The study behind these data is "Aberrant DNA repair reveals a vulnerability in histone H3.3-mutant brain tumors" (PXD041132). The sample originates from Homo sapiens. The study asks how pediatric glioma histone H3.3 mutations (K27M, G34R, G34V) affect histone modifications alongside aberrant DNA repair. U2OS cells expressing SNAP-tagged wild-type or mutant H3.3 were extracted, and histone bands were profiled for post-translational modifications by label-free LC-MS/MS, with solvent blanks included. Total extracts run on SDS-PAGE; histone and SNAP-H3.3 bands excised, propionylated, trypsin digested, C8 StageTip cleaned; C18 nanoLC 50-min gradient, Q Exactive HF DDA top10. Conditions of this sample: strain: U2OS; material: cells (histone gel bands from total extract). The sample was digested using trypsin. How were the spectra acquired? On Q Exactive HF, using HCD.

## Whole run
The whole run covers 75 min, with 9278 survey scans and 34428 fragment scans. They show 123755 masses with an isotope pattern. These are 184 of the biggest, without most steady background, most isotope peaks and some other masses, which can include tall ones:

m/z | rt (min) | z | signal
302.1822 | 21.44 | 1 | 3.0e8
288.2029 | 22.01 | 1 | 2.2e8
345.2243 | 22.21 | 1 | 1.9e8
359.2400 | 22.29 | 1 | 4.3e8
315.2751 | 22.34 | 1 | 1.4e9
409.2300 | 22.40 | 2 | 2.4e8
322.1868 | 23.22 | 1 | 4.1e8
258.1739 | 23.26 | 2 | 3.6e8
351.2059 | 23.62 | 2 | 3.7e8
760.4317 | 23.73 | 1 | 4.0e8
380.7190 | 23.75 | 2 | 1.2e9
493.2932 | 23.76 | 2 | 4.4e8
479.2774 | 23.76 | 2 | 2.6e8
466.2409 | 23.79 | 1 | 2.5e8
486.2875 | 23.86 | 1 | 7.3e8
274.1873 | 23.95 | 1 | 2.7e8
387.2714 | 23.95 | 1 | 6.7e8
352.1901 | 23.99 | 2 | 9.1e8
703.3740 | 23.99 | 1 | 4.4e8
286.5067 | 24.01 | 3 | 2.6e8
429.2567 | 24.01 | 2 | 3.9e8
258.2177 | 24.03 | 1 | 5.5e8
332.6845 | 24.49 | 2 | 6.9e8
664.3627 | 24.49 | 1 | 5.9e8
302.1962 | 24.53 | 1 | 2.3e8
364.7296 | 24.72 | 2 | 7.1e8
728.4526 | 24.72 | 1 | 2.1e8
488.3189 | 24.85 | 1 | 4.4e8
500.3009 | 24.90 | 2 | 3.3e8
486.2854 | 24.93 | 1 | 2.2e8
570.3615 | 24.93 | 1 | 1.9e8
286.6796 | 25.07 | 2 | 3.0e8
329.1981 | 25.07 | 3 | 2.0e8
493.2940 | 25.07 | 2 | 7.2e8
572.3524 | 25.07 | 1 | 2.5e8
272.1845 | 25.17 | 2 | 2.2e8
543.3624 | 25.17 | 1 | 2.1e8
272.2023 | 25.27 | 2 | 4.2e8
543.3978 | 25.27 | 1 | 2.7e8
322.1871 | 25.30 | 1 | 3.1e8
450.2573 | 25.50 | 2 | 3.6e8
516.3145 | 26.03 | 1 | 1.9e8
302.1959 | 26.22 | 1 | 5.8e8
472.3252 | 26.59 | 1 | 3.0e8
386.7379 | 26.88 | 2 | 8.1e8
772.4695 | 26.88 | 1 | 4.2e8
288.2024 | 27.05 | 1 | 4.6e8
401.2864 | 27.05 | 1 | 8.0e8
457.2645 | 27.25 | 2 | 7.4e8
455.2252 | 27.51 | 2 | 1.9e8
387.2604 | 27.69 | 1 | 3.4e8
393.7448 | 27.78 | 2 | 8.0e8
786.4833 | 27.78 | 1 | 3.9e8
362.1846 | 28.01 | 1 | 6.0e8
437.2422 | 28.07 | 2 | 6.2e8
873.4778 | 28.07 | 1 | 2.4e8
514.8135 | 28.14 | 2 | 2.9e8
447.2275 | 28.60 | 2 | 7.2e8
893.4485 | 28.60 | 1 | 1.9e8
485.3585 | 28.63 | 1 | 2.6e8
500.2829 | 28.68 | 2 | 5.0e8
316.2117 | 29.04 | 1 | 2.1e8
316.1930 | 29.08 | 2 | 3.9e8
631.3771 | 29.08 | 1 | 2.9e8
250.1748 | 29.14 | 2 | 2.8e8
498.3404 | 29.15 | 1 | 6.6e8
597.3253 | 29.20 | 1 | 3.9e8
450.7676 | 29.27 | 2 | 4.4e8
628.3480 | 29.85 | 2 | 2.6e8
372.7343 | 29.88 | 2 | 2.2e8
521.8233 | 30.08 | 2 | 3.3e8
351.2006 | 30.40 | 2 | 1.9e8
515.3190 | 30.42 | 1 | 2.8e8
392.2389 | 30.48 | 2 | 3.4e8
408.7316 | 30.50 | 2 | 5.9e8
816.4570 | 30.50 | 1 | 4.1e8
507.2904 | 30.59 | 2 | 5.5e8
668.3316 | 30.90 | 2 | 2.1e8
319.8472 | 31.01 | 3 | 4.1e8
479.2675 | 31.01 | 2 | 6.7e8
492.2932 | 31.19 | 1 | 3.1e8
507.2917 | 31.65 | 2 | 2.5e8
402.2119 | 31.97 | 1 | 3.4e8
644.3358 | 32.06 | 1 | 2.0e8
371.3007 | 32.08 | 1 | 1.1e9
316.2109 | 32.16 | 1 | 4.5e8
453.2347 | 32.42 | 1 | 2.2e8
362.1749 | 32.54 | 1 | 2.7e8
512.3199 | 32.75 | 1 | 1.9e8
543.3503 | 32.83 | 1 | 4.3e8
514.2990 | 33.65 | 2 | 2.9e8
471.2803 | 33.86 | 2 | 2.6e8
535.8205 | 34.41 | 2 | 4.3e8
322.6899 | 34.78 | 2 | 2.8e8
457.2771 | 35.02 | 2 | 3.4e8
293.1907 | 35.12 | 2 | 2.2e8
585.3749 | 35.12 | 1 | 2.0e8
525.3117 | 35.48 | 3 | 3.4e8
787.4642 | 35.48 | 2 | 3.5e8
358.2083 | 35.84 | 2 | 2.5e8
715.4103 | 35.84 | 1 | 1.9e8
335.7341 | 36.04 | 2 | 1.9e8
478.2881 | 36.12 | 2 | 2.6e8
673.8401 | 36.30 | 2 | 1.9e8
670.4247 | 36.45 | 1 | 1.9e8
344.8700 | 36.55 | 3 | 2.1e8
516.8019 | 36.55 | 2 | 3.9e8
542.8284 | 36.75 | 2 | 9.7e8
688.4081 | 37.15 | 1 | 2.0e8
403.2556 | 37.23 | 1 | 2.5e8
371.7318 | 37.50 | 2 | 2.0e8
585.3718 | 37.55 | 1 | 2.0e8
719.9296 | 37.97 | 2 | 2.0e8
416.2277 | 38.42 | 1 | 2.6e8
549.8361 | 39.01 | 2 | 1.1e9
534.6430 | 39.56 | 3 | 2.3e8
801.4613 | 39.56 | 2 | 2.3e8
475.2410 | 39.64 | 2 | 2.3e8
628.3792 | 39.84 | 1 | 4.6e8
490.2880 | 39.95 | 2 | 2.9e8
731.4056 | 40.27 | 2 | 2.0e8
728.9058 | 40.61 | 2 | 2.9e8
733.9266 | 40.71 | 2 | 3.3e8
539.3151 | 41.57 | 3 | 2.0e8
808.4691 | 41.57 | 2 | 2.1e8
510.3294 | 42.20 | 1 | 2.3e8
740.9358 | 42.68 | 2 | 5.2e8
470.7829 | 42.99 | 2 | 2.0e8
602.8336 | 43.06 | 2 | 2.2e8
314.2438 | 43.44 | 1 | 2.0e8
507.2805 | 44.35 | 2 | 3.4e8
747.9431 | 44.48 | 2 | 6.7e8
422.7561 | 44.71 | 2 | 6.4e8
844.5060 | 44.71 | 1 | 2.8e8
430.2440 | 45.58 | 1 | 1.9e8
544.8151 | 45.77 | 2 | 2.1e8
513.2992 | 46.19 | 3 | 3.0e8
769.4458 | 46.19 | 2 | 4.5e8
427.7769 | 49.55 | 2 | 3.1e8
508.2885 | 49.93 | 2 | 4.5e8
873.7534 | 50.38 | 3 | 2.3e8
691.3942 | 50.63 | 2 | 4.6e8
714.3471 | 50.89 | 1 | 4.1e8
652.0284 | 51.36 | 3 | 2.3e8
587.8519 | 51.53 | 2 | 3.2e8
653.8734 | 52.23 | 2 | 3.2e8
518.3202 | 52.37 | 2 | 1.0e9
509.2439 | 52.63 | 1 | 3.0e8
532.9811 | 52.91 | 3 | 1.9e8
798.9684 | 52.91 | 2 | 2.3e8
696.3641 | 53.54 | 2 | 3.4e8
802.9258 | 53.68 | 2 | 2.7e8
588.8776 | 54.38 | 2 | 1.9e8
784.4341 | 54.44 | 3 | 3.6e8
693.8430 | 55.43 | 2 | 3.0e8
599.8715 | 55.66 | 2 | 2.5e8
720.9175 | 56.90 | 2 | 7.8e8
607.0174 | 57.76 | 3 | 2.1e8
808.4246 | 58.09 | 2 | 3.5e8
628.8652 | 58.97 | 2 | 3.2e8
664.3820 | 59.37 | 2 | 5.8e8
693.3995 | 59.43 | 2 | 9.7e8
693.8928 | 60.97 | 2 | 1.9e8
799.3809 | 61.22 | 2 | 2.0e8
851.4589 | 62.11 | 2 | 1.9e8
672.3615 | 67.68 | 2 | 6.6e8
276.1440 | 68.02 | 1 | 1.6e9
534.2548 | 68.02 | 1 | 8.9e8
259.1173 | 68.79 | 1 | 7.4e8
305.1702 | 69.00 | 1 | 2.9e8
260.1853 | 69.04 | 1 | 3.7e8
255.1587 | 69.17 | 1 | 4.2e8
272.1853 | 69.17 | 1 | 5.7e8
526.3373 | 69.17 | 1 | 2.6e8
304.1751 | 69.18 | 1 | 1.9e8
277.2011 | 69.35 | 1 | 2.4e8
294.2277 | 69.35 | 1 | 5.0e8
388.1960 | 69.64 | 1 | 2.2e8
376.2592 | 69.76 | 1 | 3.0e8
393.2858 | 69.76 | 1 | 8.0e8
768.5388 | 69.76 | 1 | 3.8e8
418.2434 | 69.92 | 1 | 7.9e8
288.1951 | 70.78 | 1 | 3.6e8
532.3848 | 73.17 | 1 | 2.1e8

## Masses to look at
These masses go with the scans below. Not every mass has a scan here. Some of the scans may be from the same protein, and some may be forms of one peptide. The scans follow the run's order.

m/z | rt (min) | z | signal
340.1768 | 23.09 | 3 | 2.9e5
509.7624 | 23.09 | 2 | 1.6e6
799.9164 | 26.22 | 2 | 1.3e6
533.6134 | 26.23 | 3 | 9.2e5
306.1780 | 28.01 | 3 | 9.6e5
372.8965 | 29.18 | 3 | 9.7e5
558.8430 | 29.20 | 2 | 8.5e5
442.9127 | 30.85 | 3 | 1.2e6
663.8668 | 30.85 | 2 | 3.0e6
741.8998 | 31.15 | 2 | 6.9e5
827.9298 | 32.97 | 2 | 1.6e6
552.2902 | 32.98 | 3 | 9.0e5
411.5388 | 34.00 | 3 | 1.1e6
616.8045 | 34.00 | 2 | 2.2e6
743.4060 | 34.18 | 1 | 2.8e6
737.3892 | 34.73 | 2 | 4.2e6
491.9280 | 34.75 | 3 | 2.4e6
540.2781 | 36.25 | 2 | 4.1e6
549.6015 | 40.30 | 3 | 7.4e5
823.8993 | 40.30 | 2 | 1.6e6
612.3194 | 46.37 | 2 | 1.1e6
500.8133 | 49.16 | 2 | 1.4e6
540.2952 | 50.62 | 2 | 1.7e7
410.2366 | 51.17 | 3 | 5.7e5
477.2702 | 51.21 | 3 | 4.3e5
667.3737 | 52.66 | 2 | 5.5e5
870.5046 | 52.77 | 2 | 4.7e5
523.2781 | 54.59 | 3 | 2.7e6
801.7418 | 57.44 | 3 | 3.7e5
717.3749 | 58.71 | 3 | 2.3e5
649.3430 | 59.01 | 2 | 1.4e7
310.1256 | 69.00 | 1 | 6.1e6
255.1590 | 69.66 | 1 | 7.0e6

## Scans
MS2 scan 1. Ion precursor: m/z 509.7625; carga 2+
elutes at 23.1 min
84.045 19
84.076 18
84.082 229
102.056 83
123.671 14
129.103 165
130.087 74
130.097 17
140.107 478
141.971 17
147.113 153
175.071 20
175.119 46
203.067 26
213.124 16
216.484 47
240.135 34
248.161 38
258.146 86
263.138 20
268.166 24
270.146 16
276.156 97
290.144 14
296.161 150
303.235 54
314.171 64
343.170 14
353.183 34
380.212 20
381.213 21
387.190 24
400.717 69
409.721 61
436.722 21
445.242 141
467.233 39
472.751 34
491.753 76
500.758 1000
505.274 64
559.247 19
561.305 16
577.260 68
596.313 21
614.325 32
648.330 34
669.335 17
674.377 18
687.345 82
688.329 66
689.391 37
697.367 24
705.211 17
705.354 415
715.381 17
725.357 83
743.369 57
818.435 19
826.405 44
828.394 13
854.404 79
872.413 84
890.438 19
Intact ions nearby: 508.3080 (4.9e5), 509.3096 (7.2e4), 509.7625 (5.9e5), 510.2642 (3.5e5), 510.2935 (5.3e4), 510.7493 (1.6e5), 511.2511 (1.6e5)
Proposed peptide: EK[Propionyl]GSREEK
Certainty: probable
Not ruled out: none close
Identified fragments:
y1 147.113
y2 276.156
y4 561.305
y5 648.330
y6 705.354
y6^2+ 353.183
y7^2+ 445.242
b2 314.171
b5 614.325
b6 743.369
b7 872.413
y1-18 129.103
y1-17 130.087
y2-18 258.146
y3-18 387.190
y6-18 687.345
y6-17 688.329
b2-18 296.161
b5-18 596.313
b6-18 725.357
b7-18 854.404
a1 102.056
parent-18^2+ 500.758
immonium E-18 84.045
immonium K-17 84.082

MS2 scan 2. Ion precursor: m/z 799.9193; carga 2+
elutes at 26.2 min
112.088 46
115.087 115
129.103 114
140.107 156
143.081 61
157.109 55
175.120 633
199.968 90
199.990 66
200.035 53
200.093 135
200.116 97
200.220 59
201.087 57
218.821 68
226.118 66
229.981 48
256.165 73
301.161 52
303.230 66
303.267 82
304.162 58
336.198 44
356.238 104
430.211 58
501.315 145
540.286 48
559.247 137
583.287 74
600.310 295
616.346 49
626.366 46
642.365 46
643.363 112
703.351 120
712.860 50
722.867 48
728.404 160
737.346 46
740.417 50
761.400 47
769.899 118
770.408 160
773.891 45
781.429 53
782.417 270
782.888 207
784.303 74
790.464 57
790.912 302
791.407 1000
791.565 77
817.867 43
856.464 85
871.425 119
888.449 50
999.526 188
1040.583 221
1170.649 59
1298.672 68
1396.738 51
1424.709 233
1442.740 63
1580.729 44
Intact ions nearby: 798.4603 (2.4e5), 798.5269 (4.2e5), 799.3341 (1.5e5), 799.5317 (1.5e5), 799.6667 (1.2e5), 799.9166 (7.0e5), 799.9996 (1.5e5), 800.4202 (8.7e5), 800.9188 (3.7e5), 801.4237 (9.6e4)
Proposed peptide: GSREEK[Propionyl]QKPQAER
Certainty: probable
Not ruled out: none close
Identified fragments:
y1 175.120
y2 304.162
y5 600.310
y6 728.404
y7 856.464
y8 1040.583
y10 1298.672
b3 301.161
b5 559.247
b7 871.425
b8 999.526
b12 1424.709
b12^2+ 712.860
y1-18 157.109
y5-17 583.287
parent-18^2+ 790.912
parent-17^2+ 791.407
internal AE 201.087
internal PQ 226.118
immonium R-17 112.088

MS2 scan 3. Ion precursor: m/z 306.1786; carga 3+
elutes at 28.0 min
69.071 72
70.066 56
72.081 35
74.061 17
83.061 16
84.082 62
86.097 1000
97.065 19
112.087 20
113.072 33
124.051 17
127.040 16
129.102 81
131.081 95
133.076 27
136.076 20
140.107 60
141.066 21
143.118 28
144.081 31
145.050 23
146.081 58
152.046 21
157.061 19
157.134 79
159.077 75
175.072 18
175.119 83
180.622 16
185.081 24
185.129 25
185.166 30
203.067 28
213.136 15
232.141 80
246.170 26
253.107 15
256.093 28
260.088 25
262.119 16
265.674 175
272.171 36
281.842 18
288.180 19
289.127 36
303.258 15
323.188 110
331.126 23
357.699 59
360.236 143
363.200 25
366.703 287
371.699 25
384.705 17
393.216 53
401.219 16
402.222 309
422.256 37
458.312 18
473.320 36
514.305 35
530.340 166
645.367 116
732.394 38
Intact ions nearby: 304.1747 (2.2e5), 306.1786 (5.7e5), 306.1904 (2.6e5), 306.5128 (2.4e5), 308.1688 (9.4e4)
Proposed peptide: IASDGLKGR
Certainty: confident
Not ruled out: none close
Identified fragments:
y1 175.119
y2 232.141
y3 360.236
y3^2+ 180.622
y4 473.320
y5 530.340
y5^2+ 265.674
y6 645.367
y6^2+ 323.188
y7 732.394
y7^2+ 366.703
y8^2+ 402.222
b2 185.129
y7-18^2+ 357.699
y8-18^2+ 393.216
b8-17^2+ 363.200
a2 157.134
internal AS-28 131.081
internal AS-18 141.066
internal AS 159.077
internal SD-28 175.072
internal SD 203.067
internal SDG 260.088
internal ASDG 331.126
immonium K-17 84.082
immonium L/I 86.097
immonium R-17 112.087

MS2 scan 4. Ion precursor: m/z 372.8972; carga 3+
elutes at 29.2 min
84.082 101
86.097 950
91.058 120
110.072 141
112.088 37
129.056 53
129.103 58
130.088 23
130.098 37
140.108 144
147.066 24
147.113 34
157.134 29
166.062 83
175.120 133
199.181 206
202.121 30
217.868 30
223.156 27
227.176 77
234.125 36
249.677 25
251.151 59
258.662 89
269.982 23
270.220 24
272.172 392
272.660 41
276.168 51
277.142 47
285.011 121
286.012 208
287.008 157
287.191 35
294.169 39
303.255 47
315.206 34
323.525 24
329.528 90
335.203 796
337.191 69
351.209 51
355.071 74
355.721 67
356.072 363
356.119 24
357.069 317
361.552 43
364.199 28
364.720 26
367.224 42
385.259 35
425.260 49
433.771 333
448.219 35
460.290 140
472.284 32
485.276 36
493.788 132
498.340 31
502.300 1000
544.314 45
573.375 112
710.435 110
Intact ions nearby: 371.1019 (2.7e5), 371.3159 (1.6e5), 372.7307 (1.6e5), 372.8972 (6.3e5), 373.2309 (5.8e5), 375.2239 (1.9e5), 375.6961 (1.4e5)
Proposed peptide: IHRHLK[Propionyl]TR
Certainty: probable
Not ruled out: none close
Identified fragments:
y1 175.120
y2 276.168
y3 460.290
y4 573.375
y4^2+ 287.191
y5 710.435
y5^2+ 355.721
y6^2+ 433.771
y7^2+ 502.300
y7^3+ 335.203
b2 251.151
b4 544.314
b4^2+ 272.660
y6-17^2+ 425.260
y7-17^2+ 493.788
a2 223.156
parent-17^3+ 367.224
internal HR 294.169
immonium L/I 86.097
immonium H 110.072
immonium R-17 112.088

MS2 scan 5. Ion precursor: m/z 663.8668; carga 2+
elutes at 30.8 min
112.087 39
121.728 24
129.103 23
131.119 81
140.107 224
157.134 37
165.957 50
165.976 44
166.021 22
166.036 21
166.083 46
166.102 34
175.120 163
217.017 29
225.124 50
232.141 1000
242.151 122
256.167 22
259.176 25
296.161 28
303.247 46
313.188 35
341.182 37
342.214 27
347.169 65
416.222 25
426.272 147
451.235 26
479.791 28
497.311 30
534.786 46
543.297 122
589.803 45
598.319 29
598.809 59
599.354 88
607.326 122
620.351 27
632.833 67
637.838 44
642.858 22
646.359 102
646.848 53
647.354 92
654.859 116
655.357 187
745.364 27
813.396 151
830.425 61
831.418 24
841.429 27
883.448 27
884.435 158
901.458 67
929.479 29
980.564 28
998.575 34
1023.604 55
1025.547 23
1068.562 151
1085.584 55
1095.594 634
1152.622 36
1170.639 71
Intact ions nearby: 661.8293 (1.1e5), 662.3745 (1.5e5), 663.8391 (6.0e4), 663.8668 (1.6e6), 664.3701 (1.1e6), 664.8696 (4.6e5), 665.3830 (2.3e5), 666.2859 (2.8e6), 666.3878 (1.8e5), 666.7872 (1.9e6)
Proposed peptide: IQK[Propionyl]AGGNVRDGR
Certainty: probable
Not ruled out: none close
Identified fragments:
y1 175.120
y2 232.141
y3 347.169
y8 830.425
y9 901.458
y9^2+ 451.235
y10 1085.584
y10^2+ 543.297
y11^2+ 607.326
b2 242.151
b3 426.272
b4 497.311
b9 980.564
b10 1095.594
b11 1152.622
y8-17 813.396
y9-18 883.448
y9-17 884.435
y10-17 1068.562
y10-17^2+ 534.786
y11-18^2+ 598.319
y11-17^2+ 598.809
b2-17 225.124
parent-18^2+ 654.859
parent-17^2+ 655.357
internal K[Propionyl]A 256.167
internal QK[Propionyl] 313.188
immonium R-17 112.087

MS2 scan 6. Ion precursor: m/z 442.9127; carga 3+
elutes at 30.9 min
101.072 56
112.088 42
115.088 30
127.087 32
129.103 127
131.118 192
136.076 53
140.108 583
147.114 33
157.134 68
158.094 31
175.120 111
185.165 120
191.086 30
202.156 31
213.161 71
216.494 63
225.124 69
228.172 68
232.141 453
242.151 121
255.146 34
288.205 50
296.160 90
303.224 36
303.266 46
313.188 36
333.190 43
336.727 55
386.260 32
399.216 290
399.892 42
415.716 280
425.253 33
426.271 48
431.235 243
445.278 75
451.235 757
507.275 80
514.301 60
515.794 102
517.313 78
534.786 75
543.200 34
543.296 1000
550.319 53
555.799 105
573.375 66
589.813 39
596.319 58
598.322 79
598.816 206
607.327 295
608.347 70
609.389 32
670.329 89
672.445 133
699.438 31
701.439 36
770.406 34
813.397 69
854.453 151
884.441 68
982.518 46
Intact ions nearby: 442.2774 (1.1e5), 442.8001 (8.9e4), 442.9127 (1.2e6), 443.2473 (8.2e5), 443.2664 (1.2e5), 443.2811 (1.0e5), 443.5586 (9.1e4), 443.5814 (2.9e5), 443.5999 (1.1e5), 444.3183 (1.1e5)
The same neutral mass as scan 5, in a different charge state and at about the same time. Recurring here: scan 5's b2, b3, y1, y2, y9^2+, y10^2+ and y11^2+.
Proposed peptide: IQK[Propionyl]AGGNVRDGR
Certainty: probable
Not ruled out: none close
Identified fragments:
y1 175.120
y2 232.141
y8^2+ 415.716
y9^2+ 451.235
y10^2+ 543.296
y11^2+ 607.327
b2 242.151
b3 426.271
y1-17 158.094
y8-17 813.397
y9-17 884.441
y10-17^2+ 534.786
y11-18^2+ 598.322
y11-17^2+ 598.816
b2-17 225.124
internal QK[Propionyl] 313.188
immonium Q 101.072
immonium R-17 112.088

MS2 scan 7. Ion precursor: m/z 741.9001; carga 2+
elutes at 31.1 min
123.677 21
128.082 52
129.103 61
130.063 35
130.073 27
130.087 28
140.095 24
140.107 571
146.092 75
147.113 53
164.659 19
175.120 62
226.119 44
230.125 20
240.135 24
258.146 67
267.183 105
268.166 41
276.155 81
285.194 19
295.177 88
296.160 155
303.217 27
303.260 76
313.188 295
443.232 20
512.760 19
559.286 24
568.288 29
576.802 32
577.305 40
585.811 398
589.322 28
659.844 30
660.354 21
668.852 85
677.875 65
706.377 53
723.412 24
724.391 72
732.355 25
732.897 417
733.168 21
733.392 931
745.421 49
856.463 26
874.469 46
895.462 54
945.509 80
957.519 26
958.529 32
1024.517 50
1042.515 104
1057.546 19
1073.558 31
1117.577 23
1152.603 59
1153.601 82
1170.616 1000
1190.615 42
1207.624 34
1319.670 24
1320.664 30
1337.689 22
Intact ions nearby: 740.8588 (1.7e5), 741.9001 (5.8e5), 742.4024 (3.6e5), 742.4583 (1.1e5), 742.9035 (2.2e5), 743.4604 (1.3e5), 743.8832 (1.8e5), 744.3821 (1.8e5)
Proposed peptide: QK[Propionyl]PQAERK[Propionyl]EEK
Certainty: probable
Not ruled out: none close
Identified fragments:
y1 147.113
y2 276.155
y4 589.322
y5 745.421
y6 874.469
y7 945.509
y8 1073.558
y9 1170.616
y9^2+ 585.811
y10^2+ 677.875
b2 313.188
b9 1207.624
b10^2+ 668.852
y1-18 129.103
y1-17 130.087
y2-18 258.146
y6-18 856.463
y9-18 1152.603
y9-17 1153.601
y9-18^2+ 576.802
y9-17^2+ 577.305
y10-17 1337.689
b2-18 295.177
b2-17 296.160
b9-17 1190.615
b10-17 1319.670
b10-18^2+ 659.844
a2 285.194
parent-18^2+ 732.897
parent-17^2+ 733.392
internal PQ 226.119
b10-17 isotope 1320.664

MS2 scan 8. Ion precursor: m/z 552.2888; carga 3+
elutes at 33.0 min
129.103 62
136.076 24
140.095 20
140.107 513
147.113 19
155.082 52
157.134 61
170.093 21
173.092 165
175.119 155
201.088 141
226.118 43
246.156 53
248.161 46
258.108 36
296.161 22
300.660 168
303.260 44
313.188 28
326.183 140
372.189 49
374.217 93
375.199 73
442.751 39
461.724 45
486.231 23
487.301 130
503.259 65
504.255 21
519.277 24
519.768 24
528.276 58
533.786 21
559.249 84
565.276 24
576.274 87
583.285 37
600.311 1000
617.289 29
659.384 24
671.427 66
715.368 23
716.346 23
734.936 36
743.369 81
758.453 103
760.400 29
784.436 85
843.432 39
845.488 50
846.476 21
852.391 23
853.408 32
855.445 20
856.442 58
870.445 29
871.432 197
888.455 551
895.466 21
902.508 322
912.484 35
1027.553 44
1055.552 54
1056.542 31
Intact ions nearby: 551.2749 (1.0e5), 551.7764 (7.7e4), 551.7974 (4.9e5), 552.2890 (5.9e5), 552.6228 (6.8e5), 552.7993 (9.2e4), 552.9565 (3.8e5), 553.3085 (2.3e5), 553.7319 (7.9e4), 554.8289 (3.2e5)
Against scan 2, the neutral mass is about 56.02 Da heavier. Shared peaks include that scan's b5, b7, y1 and y5. Shifted by that mass: that scan's b8 to 1055.552, y6 to 784.436, y7 to 912.484.
Proposed peptide: GSREEK[Propionyl]QK[Propionyl]PQAER
Certainty: probable
Not ruled out: none close
Identified fragments:
y1 175.119
y3 375.199
y4 503.259
y5 600.311
y5^2+ 300.660
y6 784.436
y7 912.484
b5 559.249
b6 743.369
b6^2+ 372.189
b7 871.432
b8 1055.552
b8^2+ 528.276
y4-17 486.231
y5-17 583.285
y7-17 895.466
b8-18^2+ 519.277
b8-17^2+ 519.768
a7 843.432
a8 1027.553

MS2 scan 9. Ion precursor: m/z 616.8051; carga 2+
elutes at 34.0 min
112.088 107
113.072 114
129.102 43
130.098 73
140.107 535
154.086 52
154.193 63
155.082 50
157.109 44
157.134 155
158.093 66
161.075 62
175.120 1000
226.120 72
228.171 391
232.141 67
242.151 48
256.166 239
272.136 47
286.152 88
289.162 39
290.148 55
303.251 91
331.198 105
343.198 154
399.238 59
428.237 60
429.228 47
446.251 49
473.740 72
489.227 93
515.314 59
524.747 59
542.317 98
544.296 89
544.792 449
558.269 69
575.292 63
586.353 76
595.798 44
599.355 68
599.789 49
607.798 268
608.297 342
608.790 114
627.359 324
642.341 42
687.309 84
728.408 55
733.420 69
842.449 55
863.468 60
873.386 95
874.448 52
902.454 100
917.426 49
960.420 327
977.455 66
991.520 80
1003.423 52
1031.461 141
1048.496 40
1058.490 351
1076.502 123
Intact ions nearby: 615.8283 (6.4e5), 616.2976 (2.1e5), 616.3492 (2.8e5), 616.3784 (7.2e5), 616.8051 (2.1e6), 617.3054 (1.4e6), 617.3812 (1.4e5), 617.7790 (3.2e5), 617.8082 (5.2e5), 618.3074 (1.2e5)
Proposed peptide: K[Propionyl]ASWEERDR
Certainty: probable
Not ruled out: none close
Identified fragments:
y1 175.120
y2 290.148
y3 446.251
y4 575.292
y7 977.455
y7^2+ 489.227
y8 1048.496
y8^2+ 524.747
b2 256.166
b3 343.198
b8 1058.490
y1-18 157.109
y1-17 158.093
y2-18 272.136
y3-18 428.237
y3-17 429.228
y4-17 558.269
y5-17 687.309
y6-17 873.386
y7-17 960.420
y8-17 1031.461
a1 157.134
a2 228.171
parent-18^2+ 607.798
parent-17^2+ 608.297
internal ER 286.152
immonium R-17 112.088

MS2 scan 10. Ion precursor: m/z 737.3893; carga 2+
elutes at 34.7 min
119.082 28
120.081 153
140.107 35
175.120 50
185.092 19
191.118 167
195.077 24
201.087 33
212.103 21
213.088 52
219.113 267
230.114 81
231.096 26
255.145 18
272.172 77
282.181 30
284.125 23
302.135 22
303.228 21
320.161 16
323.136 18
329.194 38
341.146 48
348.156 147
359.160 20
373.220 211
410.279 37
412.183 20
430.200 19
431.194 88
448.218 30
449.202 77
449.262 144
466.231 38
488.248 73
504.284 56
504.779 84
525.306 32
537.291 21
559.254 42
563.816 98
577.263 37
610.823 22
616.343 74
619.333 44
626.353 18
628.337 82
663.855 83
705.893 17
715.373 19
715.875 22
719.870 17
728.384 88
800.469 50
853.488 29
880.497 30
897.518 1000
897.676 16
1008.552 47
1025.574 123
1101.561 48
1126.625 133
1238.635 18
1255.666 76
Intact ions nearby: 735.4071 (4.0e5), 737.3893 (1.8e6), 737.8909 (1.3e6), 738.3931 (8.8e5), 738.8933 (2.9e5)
Proposed peptide: FAETQPK[Propionyl]KDTPR
Certainty: probable
Not ruled out: none close
Identified fragments:
y1 175.120
y2 272.172
y3 373.220
y4 488.248
y5 616.343
y6 800.469
y7 897.518
y7^2+ 449.262
y8 1025.574
y9 1126.625
y9^2+ 563.816
y10 1255.666
y10^2+ 628.337
y11^2+ 663.855
b2 219.113
b3 348.156
b4 449.202
b5 577.263
b9 1101.561
y2-17 255.145
y7-17 880.497
y8-17 1008.552
y8-18^2+ 504.284
y8-17^2+ 504.779
y10-17 1238.635
y10-18^2+ 619.333
b4-18 431.194
b5-18 559.254
a2 191.118
a3 320.161
parent-18^2+ 728.384
internal AE 201.087
internal TQ-18 212.103
internal ET-18 213.088
internal TQ 230.114
internal ET 231.096
internal PK[Propionyl] 282.181
internal AET-18 284.125
internal AET 302.135
internal ETQ-18 341.146
internal ETQ 359.160
internal PK[Propionyl]K 410.279
internal PK[Propionyl]KD 525.306
internal PK[Propionyl]KDT 626.353
immonium F 120.081

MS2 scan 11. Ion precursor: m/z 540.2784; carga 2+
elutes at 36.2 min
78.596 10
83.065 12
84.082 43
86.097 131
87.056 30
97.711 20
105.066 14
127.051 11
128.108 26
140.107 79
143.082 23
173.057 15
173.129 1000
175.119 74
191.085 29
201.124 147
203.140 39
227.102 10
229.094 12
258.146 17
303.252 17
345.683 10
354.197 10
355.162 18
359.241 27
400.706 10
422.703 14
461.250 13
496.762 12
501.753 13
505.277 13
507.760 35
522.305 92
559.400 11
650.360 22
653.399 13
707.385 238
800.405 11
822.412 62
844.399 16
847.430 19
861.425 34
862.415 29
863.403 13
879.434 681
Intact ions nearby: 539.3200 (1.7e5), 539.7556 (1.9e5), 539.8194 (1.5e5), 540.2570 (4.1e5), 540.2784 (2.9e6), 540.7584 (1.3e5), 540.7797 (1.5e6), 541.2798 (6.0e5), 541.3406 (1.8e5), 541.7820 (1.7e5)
Proposed peptide: SIGDGQYK[Propionyl]R
Certainty: probable
Not ruled out: none close
Identified fragments:
y1 175.119
y2 359.241
y3 522.305
y4 650.360
y5 707.385
y5^2+ 354.197
y6 822.412
y7 879.434
y8^2+ 496.762
b2 201.124
b3 258.146
y3-17 505.277
y5-17^2+ 345.683
y7-18 861.425
y7-17 862.415
b4-18 355.162
a2 173.129
internal GD 173.057
immonium L/I 86.097

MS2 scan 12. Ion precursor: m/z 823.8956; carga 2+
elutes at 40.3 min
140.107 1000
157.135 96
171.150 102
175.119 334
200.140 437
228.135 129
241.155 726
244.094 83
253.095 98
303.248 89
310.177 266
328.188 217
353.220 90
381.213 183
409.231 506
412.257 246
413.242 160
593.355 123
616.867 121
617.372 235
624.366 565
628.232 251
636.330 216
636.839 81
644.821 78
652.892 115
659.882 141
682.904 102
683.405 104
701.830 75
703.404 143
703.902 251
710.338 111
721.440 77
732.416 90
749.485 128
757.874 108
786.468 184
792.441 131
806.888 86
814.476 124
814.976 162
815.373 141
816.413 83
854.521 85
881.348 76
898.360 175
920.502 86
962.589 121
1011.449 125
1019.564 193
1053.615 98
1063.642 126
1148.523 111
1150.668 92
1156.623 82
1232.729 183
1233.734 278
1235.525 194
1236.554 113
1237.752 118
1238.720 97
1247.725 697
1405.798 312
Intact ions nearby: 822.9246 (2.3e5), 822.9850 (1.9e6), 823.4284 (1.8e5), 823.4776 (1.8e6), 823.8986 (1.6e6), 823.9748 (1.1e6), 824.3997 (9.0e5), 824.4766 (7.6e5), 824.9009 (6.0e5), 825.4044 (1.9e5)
Proposed peptide: NIK[Propionyl]SHLGNVHDQDN
Certainty: probable
Not ruled out: none close
Identified fragments:
y5 628.232
y8 898.360
y9 1011.449
y10 1148.523
y11 1235.525
y12^2+ 710.338
b2 228.135
b3 412.257
b8 920.502
b9 1019.564
b10 1156.623
b11^2+ 636.330
b13^2+ 757.874
y8-17 881.348
y12-17^2+ 701.830
b6-17 732.416
a2 200.140
parent-17^2+ 815.373

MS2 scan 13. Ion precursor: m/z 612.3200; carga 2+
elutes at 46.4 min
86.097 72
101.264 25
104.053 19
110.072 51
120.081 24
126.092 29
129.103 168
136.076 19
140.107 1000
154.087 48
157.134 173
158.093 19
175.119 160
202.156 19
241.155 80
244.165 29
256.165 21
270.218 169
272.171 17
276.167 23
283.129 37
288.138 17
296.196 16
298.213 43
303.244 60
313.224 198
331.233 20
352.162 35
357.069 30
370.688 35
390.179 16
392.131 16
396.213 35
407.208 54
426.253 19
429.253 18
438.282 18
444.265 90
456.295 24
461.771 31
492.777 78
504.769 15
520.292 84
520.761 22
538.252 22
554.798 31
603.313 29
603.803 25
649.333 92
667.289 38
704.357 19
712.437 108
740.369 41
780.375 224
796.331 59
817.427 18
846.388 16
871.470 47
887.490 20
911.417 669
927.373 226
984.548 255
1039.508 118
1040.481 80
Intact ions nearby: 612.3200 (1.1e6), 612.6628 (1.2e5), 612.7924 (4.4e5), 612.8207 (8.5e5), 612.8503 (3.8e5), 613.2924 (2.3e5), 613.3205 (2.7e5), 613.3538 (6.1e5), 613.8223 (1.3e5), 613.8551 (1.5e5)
Proposed peptide: K[Propionyl]KMMEIMTR
Certainty: likely
Not ruled out: KK[Propionyl]MMEIMTR (unlikely); [Propionyl]-KKMMEIMTR (unlikely)
Identified fragments under the best match:
y1 175.119
y2 276.167
y3 407.208
y4 520.292
y5 649.333
y6 780.375
y7 911.417
y8 1039.508
b2 313.224
b3 444.265
b6 817.427
y1-17 158.093
y3-17 390.179
b2-17 296.196
b3-18 426.253
a1 157.134
parent-18^2+ 603.313
parent-17^2+ 603.803
internal MME 392.131
immonium L/I 86.097
immonium M 104.053

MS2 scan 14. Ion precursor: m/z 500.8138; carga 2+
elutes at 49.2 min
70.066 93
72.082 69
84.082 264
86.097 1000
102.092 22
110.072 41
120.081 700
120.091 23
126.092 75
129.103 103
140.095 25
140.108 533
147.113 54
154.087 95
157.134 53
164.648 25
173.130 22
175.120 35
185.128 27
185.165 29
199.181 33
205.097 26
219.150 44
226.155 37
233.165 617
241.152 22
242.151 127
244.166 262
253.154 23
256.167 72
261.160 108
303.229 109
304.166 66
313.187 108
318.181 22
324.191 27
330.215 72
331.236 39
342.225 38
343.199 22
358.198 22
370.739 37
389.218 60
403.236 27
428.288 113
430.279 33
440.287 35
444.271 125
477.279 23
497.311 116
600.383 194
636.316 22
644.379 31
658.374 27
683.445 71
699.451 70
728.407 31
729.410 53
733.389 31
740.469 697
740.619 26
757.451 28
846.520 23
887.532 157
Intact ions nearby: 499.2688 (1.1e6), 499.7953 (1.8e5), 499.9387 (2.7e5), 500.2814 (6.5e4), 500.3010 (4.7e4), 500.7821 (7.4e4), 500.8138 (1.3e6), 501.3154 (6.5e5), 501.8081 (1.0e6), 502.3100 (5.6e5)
Proposed peptide: LFGK[Propionyl]AK[Propionyl]PK
Certainty: probable
Not ruled out: none close
Identified fragments:
y1 147.113
y2 244.166
y3 428.288
y5 683.445
y5^2+ 342.225
y6 740.469
y6^2+ 370.739
y7 887.532
y7^2+ 444.271
b2 261.160
b3 318.181
b6 757.451
y1-18 129.103
y2-18 226.155
a2 233.165
internal FG 205.097
internal GK[Propionyl] 242.151
internal K[Propionyl]A 256.167
internal GK[Propionyl]A 313.187
internal FGK[Propionyl] 389.218
internal K[Propionyl]AK[Propionyl] 440.287
internal GK[Propionyl]AK[Propionyl] 497.311
immonium P 70.066
immonium K-17 84.082
immonium L/I 86.097
immonium F 120.081

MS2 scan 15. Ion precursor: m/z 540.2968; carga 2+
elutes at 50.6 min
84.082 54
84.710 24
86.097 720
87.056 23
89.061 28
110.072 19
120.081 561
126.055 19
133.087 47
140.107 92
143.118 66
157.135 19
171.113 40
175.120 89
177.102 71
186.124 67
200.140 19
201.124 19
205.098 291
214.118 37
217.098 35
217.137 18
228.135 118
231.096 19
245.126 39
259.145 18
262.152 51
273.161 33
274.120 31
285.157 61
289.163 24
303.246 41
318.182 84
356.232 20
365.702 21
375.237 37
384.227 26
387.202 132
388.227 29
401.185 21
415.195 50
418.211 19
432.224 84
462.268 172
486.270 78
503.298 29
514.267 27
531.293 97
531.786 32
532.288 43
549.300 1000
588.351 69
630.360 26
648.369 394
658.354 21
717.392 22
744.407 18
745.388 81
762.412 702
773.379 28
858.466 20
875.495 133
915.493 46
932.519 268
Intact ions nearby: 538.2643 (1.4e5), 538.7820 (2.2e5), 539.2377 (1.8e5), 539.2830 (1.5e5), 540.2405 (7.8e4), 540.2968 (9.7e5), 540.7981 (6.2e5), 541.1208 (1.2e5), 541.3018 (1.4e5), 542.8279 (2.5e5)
Proposed peptide: FGLNVSSISR
Certainty: confident
Not ruled out: none close
Identified fragments:
y1 175.120
y2 262.152
y3 375.237
y4 462.268
y5 549.300
y6 648.369
y7 762.412
y8 875.495
y9 932.519
b2 205.098
b3 318.182
b4 432.224
b5 531.293
y2-17 245.126
y6-18 630.360
y7-18 744.407
y7-17 745.388
y8-17 858.466
y9-17 915.493
b4-17 415.195
b5-17 514.267
a2 177.102
a5 503.298
parent-17^2+ 531.786
internal GL-28 143.118
internal GL 171.113
internal NV-28 186.124
internal LN-28 200.140
internal SI 201.124
internal NV 214.118
internal LN 228.135
internal GLN 285.157
internal GLNV 384.227
immonium L/I 86.097
immonium N 87.056
immonium F 120.081
parent-17^2+ isotope 532.288

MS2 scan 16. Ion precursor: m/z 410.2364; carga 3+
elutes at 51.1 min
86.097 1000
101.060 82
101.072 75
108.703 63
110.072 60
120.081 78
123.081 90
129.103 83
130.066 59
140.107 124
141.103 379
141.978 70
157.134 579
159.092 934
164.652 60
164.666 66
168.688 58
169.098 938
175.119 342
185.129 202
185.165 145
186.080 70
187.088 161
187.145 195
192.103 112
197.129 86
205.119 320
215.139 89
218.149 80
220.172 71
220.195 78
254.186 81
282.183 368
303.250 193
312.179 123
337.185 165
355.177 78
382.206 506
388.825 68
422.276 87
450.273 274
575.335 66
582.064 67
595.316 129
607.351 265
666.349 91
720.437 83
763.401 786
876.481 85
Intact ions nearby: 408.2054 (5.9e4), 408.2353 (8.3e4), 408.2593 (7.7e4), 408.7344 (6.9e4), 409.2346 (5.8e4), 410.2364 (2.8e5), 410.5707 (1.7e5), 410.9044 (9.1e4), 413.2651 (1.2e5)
Proposed peptide: LAPALPAWPHR
Certainty: confident
Not ruled out: none close
Identified fragments:
y1 175.119
y2 312.179
y3^2+ 205.119
y4 595.316
y5 666.349
y6 763.401
y6^2+ 382.206
y7 876.481
b2 185.129
b3 282.183
a2 157.134
a3 254.186
internal AP-28 141.103
internal AP 169.098
internal PAW 355.177
internal PALPA 450.273
immonium L/I 86.097
immonium H 110.072
immonium W 159.092

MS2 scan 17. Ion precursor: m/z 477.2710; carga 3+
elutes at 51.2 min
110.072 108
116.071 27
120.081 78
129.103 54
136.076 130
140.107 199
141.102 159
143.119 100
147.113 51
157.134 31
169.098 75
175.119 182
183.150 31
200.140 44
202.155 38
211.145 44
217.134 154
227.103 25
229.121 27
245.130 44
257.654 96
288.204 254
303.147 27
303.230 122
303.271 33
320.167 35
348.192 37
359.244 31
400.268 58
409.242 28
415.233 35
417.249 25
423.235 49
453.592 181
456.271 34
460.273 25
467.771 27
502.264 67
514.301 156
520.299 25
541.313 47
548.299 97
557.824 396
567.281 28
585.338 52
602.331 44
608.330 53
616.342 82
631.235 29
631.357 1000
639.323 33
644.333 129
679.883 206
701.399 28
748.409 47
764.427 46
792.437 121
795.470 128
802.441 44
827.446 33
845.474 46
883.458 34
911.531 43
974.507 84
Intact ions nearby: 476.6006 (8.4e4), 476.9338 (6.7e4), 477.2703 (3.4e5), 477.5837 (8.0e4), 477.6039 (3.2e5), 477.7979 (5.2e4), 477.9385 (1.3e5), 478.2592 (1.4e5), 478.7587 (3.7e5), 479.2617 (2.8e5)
Proposed peptide: APFYRPLAPELR
Certainty: confident
Not ruled out: none close
Identified fragments:
y1 175.119
y2 288.204
y3 417.249
y4 514.301
y4^2+ 257.654
y5 585.338
y7 795.470
y9^2+ 557.824
y10^2+ 631.357
y11^2+ 679.883
y11^3+ 453.592
b2 169.098
b7 845.474
b7^2+ 423.235
a2 141.102
internal PL-28 183.150
internal PL 211.145
internal PF-28 217.134
internal PE 227.103
internal PF 245.130
immonium F 120.081
immonium Y 136.076

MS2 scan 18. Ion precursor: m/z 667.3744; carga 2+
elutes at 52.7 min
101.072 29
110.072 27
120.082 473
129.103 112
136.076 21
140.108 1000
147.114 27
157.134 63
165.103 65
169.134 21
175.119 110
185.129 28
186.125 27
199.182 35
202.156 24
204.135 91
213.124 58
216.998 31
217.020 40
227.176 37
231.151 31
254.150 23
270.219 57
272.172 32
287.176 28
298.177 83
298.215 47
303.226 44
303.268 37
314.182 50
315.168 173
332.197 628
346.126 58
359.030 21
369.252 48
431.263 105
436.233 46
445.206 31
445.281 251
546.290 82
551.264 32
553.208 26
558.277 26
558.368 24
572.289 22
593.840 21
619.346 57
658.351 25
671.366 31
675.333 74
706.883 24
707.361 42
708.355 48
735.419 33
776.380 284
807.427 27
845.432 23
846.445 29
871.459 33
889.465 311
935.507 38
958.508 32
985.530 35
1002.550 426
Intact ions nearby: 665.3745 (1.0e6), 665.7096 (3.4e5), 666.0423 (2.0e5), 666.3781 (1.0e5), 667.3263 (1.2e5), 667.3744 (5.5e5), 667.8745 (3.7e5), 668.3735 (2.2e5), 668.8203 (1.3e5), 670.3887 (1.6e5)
Proposed peptide: FK[Propionyl]LITEDVQGK
Certainty: probable
Not ruled out: none close
Identified fragments:
y1 147.114
y2 204.135
y4 431.263
y5 546.290
y6 675.333
y7 776.380
y8 889.465
y10^2+ 593.840
b2 332.197
b3 445.281
b4 558.368
b8 1002.550
y1-18 129.103
y2-18 186.125
y3-18 314.182
y8-18 871.459
y8-18^2+ 436.233
b2-17 315.168
b8-17 985.530
internal LI-28 199.182
internal LI 227.176
internal K[Propionyl]L-28 270.219
internal K[Propionyl]L 298.215
internal TED 346.126
immonium Q 101.072
immonium F 120.082

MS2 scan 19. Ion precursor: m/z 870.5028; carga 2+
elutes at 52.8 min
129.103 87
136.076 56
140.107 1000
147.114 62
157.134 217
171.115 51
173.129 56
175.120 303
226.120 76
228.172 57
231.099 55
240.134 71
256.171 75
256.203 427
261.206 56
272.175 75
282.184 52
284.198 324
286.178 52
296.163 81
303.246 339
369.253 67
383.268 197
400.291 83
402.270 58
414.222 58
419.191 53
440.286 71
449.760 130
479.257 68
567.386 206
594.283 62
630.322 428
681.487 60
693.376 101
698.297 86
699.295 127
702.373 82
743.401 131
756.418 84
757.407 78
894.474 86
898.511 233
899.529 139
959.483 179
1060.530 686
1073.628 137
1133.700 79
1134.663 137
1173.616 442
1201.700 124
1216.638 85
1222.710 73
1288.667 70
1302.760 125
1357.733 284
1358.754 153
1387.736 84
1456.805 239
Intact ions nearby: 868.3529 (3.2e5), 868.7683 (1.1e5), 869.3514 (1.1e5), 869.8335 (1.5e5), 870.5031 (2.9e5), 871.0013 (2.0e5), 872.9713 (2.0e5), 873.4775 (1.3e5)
Proposed peptide: K[Propionyl]VVK[Propionyl]ITSEIPQTER
Certainty: probable
Not ruled out: none close
Identified fragments:
y1 175.120
y5 630.322
y6 743.401
y8 959.483
y9 1060.530
y10 1173.616
y11 1357.733
y12 1456.805
b2 284.198
b3 383.268
b4 567.386
a1 157.134
a2 256.203
internal PQ 226.120
internal TE 231.099

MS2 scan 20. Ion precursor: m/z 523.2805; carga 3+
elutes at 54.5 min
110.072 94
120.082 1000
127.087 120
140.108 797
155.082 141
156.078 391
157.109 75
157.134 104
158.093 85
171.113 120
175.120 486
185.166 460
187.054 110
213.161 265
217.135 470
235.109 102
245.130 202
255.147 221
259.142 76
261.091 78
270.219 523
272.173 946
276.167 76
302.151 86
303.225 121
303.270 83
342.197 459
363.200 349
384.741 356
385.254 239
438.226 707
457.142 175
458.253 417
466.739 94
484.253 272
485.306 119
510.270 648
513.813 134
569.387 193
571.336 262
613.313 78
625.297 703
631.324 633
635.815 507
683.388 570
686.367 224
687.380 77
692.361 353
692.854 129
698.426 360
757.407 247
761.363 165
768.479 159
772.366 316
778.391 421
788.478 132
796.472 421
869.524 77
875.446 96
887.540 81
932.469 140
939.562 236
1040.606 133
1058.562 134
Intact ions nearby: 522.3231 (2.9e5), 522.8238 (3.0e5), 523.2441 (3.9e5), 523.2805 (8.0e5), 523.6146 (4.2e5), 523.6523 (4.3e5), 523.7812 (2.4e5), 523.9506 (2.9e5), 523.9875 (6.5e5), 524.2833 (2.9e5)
Proposed peptide: K[Propionyl]INRDLFDFSTR
Certainty: likely
Not ruled out: [Propionyl]-KINRDLFDFSTR (unlikely)
Identified fragments under the best match:
y1 175.120
y2 276.167
y3 363.200
y4 510.270
y5 625.297
y6 772.366
y10^2+ 635.815
y11^2+ 692.361
b5 683.388
b5^2+ 342.197
b6 796.472
b8 1058.562
y1-18 157.109
y1-17 158.093
y2-17 259.142
a1 157.134
a2 270.219
a6 768.479
immonium F 120.082

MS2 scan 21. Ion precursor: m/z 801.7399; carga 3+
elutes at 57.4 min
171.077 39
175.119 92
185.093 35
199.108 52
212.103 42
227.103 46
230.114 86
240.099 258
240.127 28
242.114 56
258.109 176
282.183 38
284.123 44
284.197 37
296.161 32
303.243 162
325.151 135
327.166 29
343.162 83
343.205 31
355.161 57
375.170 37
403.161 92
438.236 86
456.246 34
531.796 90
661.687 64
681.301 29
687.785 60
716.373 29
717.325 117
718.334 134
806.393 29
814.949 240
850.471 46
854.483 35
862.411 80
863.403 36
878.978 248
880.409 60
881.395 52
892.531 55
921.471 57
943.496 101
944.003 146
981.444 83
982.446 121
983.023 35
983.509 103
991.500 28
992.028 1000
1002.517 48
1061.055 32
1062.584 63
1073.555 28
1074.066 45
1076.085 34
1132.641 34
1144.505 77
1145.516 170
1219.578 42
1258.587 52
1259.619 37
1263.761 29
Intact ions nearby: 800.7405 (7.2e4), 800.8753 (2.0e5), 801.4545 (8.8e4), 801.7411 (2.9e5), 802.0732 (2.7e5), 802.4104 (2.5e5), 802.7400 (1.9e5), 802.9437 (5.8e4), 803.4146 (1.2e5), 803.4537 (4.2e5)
Proposed peptide: unassigned

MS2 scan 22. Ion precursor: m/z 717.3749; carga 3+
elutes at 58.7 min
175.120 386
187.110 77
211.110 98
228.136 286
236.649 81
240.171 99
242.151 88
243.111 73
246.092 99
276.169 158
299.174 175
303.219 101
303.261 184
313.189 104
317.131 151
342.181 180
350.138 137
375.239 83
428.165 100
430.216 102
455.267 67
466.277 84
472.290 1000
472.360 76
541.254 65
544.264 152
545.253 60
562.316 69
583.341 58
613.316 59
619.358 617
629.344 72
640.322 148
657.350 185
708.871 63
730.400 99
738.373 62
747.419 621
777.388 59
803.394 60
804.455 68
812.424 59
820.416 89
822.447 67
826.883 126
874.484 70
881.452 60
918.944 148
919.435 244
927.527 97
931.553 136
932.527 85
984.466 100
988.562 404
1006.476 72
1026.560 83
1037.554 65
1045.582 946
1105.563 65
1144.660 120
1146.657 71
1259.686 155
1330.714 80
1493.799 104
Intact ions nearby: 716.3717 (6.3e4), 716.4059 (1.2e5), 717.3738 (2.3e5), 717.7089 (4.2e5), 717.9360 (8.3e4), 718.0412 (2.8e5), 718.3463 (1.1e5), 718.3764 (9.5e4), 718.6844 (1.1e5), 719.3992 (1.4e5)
Proposed peptide: VQNMALYADVGGK[Propionyl]QFPVTR
Certainty: probable
Not ruled out: none close
Identified fragments:
y1 175.120
y2 276.169
y3 375.239
y4 472.290
y4^2+ 236.649
y5 619.358
y6 747.419
y7 931.553
y7^2+ 466.277
y8 988.562
y9 1045.582
y10 1144.660
y11 1259.686
y12 1330.714
y13 1493.799
b2 228.136
b3 342.181
b5 544.264
b6 657.350
b7 820.416
b9 1006.476
b10 1105.563
y4-17 455.267
y6-17 730.400
y13-18^2+ 738.373
b2-17 211.110
b6-17 640.322
b7-17 803.394
internal GK[Propionyl] 242.151
internal QN 243.111
internal NM 246.092
internal GGK[Propionyl] 299.174
internal K[Propionyl]Q 313.189
internal NMA 317.131
internal YAD 350.138
internal NMAL 430.216

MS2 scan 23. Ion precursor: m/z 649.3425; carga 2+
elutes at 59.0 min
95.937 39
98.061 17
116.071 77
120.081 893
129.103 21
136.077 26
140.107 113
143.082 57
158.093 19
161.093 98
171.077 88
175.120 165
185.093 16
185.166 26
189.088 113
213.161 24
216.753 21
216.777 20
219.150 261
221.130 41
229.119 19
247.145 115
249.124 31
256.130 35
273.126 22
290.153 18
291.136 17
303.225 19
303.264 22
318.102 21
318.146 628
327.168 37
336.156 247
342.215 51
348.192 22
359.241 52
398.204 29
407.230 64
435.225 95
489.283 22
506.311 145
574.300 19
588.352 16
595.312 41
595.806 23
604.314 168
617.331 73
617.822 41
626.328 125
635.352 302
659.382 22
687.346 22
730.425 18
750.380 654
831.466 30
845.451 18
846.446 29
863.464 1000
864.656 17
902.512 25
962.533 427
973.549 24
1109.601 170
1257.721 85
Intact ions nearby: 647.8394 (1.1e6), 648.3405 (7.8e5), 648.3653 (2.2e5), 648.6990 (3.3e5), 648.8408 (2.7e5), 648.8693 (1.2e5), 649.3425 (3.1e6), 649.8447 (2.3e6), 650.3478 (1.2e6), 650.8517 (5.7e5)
Proposed peptide: STFVLDEFK[Propionyl]R
Certainty: probable
Not ruled out: none close
Identified fragments:
y1 175.120
y2 359.241
y3 506.311
y4 635.352
y5 750.380
y6 863.464
y7 962.533
y8 1109.601
b2 189.088
b3 336.156
b4 435.225
y1-17 158.093
y2-17 342.215
y3-17 489.283
y6-18 845.451
y6-17 846.446
b2-18 171.077
b3-18 318.146
a2 161.093
a4 407.230
internal VL-28 185.166
internal VL 213.161
internal FV-28 219.150
internal TF-28 221.130
internal LD 229.119
internal FV 247.145
internal TF 249.124
internal TFV 348.192
immonium F 120.081

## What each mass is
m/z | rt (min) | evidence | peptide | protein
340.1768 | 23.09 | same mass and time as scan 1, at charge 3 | EK[Propionyl]GSREEK | EEF1G
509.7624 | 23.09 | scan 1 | EK[Propionyl]GSREEK | EEF1G
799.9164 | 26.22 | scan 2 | GSREEK[Propionyl]QKPQAER | EEF1G
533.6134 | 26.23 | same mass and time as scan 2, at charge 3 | GSREEK[Propionyl]QKPQAER | EEF1G
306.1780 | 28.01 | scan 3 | IASDGLKGR | RPS3A
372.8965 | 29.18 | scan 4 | IHRHLK[Propionyl]TR | H2AZ2
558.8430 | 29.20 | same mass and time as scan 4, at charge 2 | IHRHLK[Propionyl]TR | H2AZ2
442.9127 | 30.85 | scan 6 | IQK[Propionyl]AGGNVRDGR | ILKAP
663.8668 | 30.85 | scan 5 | IQK[Propionyl]AGGNVRDGR | ILKAP
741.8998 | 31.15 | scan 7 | QK[Propionyl]PQAERK[Propionyl]EEK | EEF1G
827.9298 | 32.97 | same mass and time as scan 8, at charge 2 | GSREEK[Propionyl]QK[Propionyl]PQAER | EEF1G
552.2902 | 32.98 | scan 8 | GSREEK[Propionyl]QK[Propionyl]PQAER | EEF1G
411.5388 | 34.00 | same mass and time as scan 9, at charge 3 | K[Propionyl]ASWEERDR | MRPS22
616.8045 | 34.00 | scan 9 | K[Propionyl]ASWEERDR | MRPS22
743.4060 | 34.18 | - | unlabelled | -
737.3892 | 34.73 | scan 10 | FAETQPK[Propionyl]KDTPR | EEF1G
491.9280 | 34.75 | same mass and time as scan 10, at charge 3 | FAETQPK[Propionyl]KDTPR | EEF1G
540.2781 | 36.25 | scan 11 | SIGDGQYK[Propionyl]R | ILKAP
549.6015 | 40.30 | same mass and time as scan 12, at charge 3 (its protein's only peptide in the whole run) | NIK[Propionyl]SHLGNVHDQDN | PCNP (rests on one peptide)
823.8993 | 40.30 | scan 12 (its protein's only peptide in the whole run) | NIK[Propionyl]SHLGNVHDQDN | PCNP (rests on one peptide)
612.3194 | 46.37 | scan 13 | K[Propionyl]KMMEIMTR (site uncertain) | RPS3A
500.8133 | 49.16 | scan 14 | LFGK[Propionyl]AK[Propionyl]PK | CHMP5
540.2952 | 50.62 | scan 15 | FGLNVSSISR | SARNP
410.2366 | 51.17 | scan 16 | LAPALPAWPHR | NSUN5
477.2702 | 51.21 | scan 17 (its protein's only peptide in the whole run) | APFYRPLAPELR | RCCD1 (rests on one peptide)
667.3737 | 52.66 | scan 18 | FK[Propionyl]LITEDVQGK | RPS3A
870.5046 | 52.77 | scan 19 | K[Propionyl]VVK[Propionyl]ITSEIPQTER | SARNP
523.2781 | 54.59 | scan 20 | K[Propionyl]INRDLFDFSTR (site uncertain) | WDR18
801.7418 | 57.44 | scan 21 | unlabelled | -
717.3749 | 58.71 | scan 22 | VQNMALYADVGGK[Propionyl]QFPVTR | SSR4
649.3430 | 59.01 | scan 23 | STFVLDEFK[Propionyl]R | EEF1G
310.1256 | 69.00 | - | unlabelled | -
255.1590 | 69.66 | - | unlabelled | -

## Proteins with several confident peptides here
- Scans 1, 2, 7, 8, 10 and 23: 5 peptides of Elongation factor 1-gamma (EEF1G, P26641). These scans cover residues 221-232, 234-252 and 286-295 of its 437 residues.
- Scans 3, 13 and 18: 3 peptides of Small ribosomal subunit protein eS1 (RPS3A, P61247). These scans cover residues 57-65, 84-94 and 166-174 of its 264 residues.
- Scans 5, 6 and 11: 2 peptides of Integrin-linked kinase-associated serine/threonine phosphatase 2C (ILKAP, Q9H0C8). These scans cover residues 271-282 and 292-300 of its 392 residues.
- Scans 15 and 19: 2 peptides of SAP domain-containing ribonucleoprotein (SARNP, P82979). These scans cover residues 89-102 and 157-166 of its 210 residues.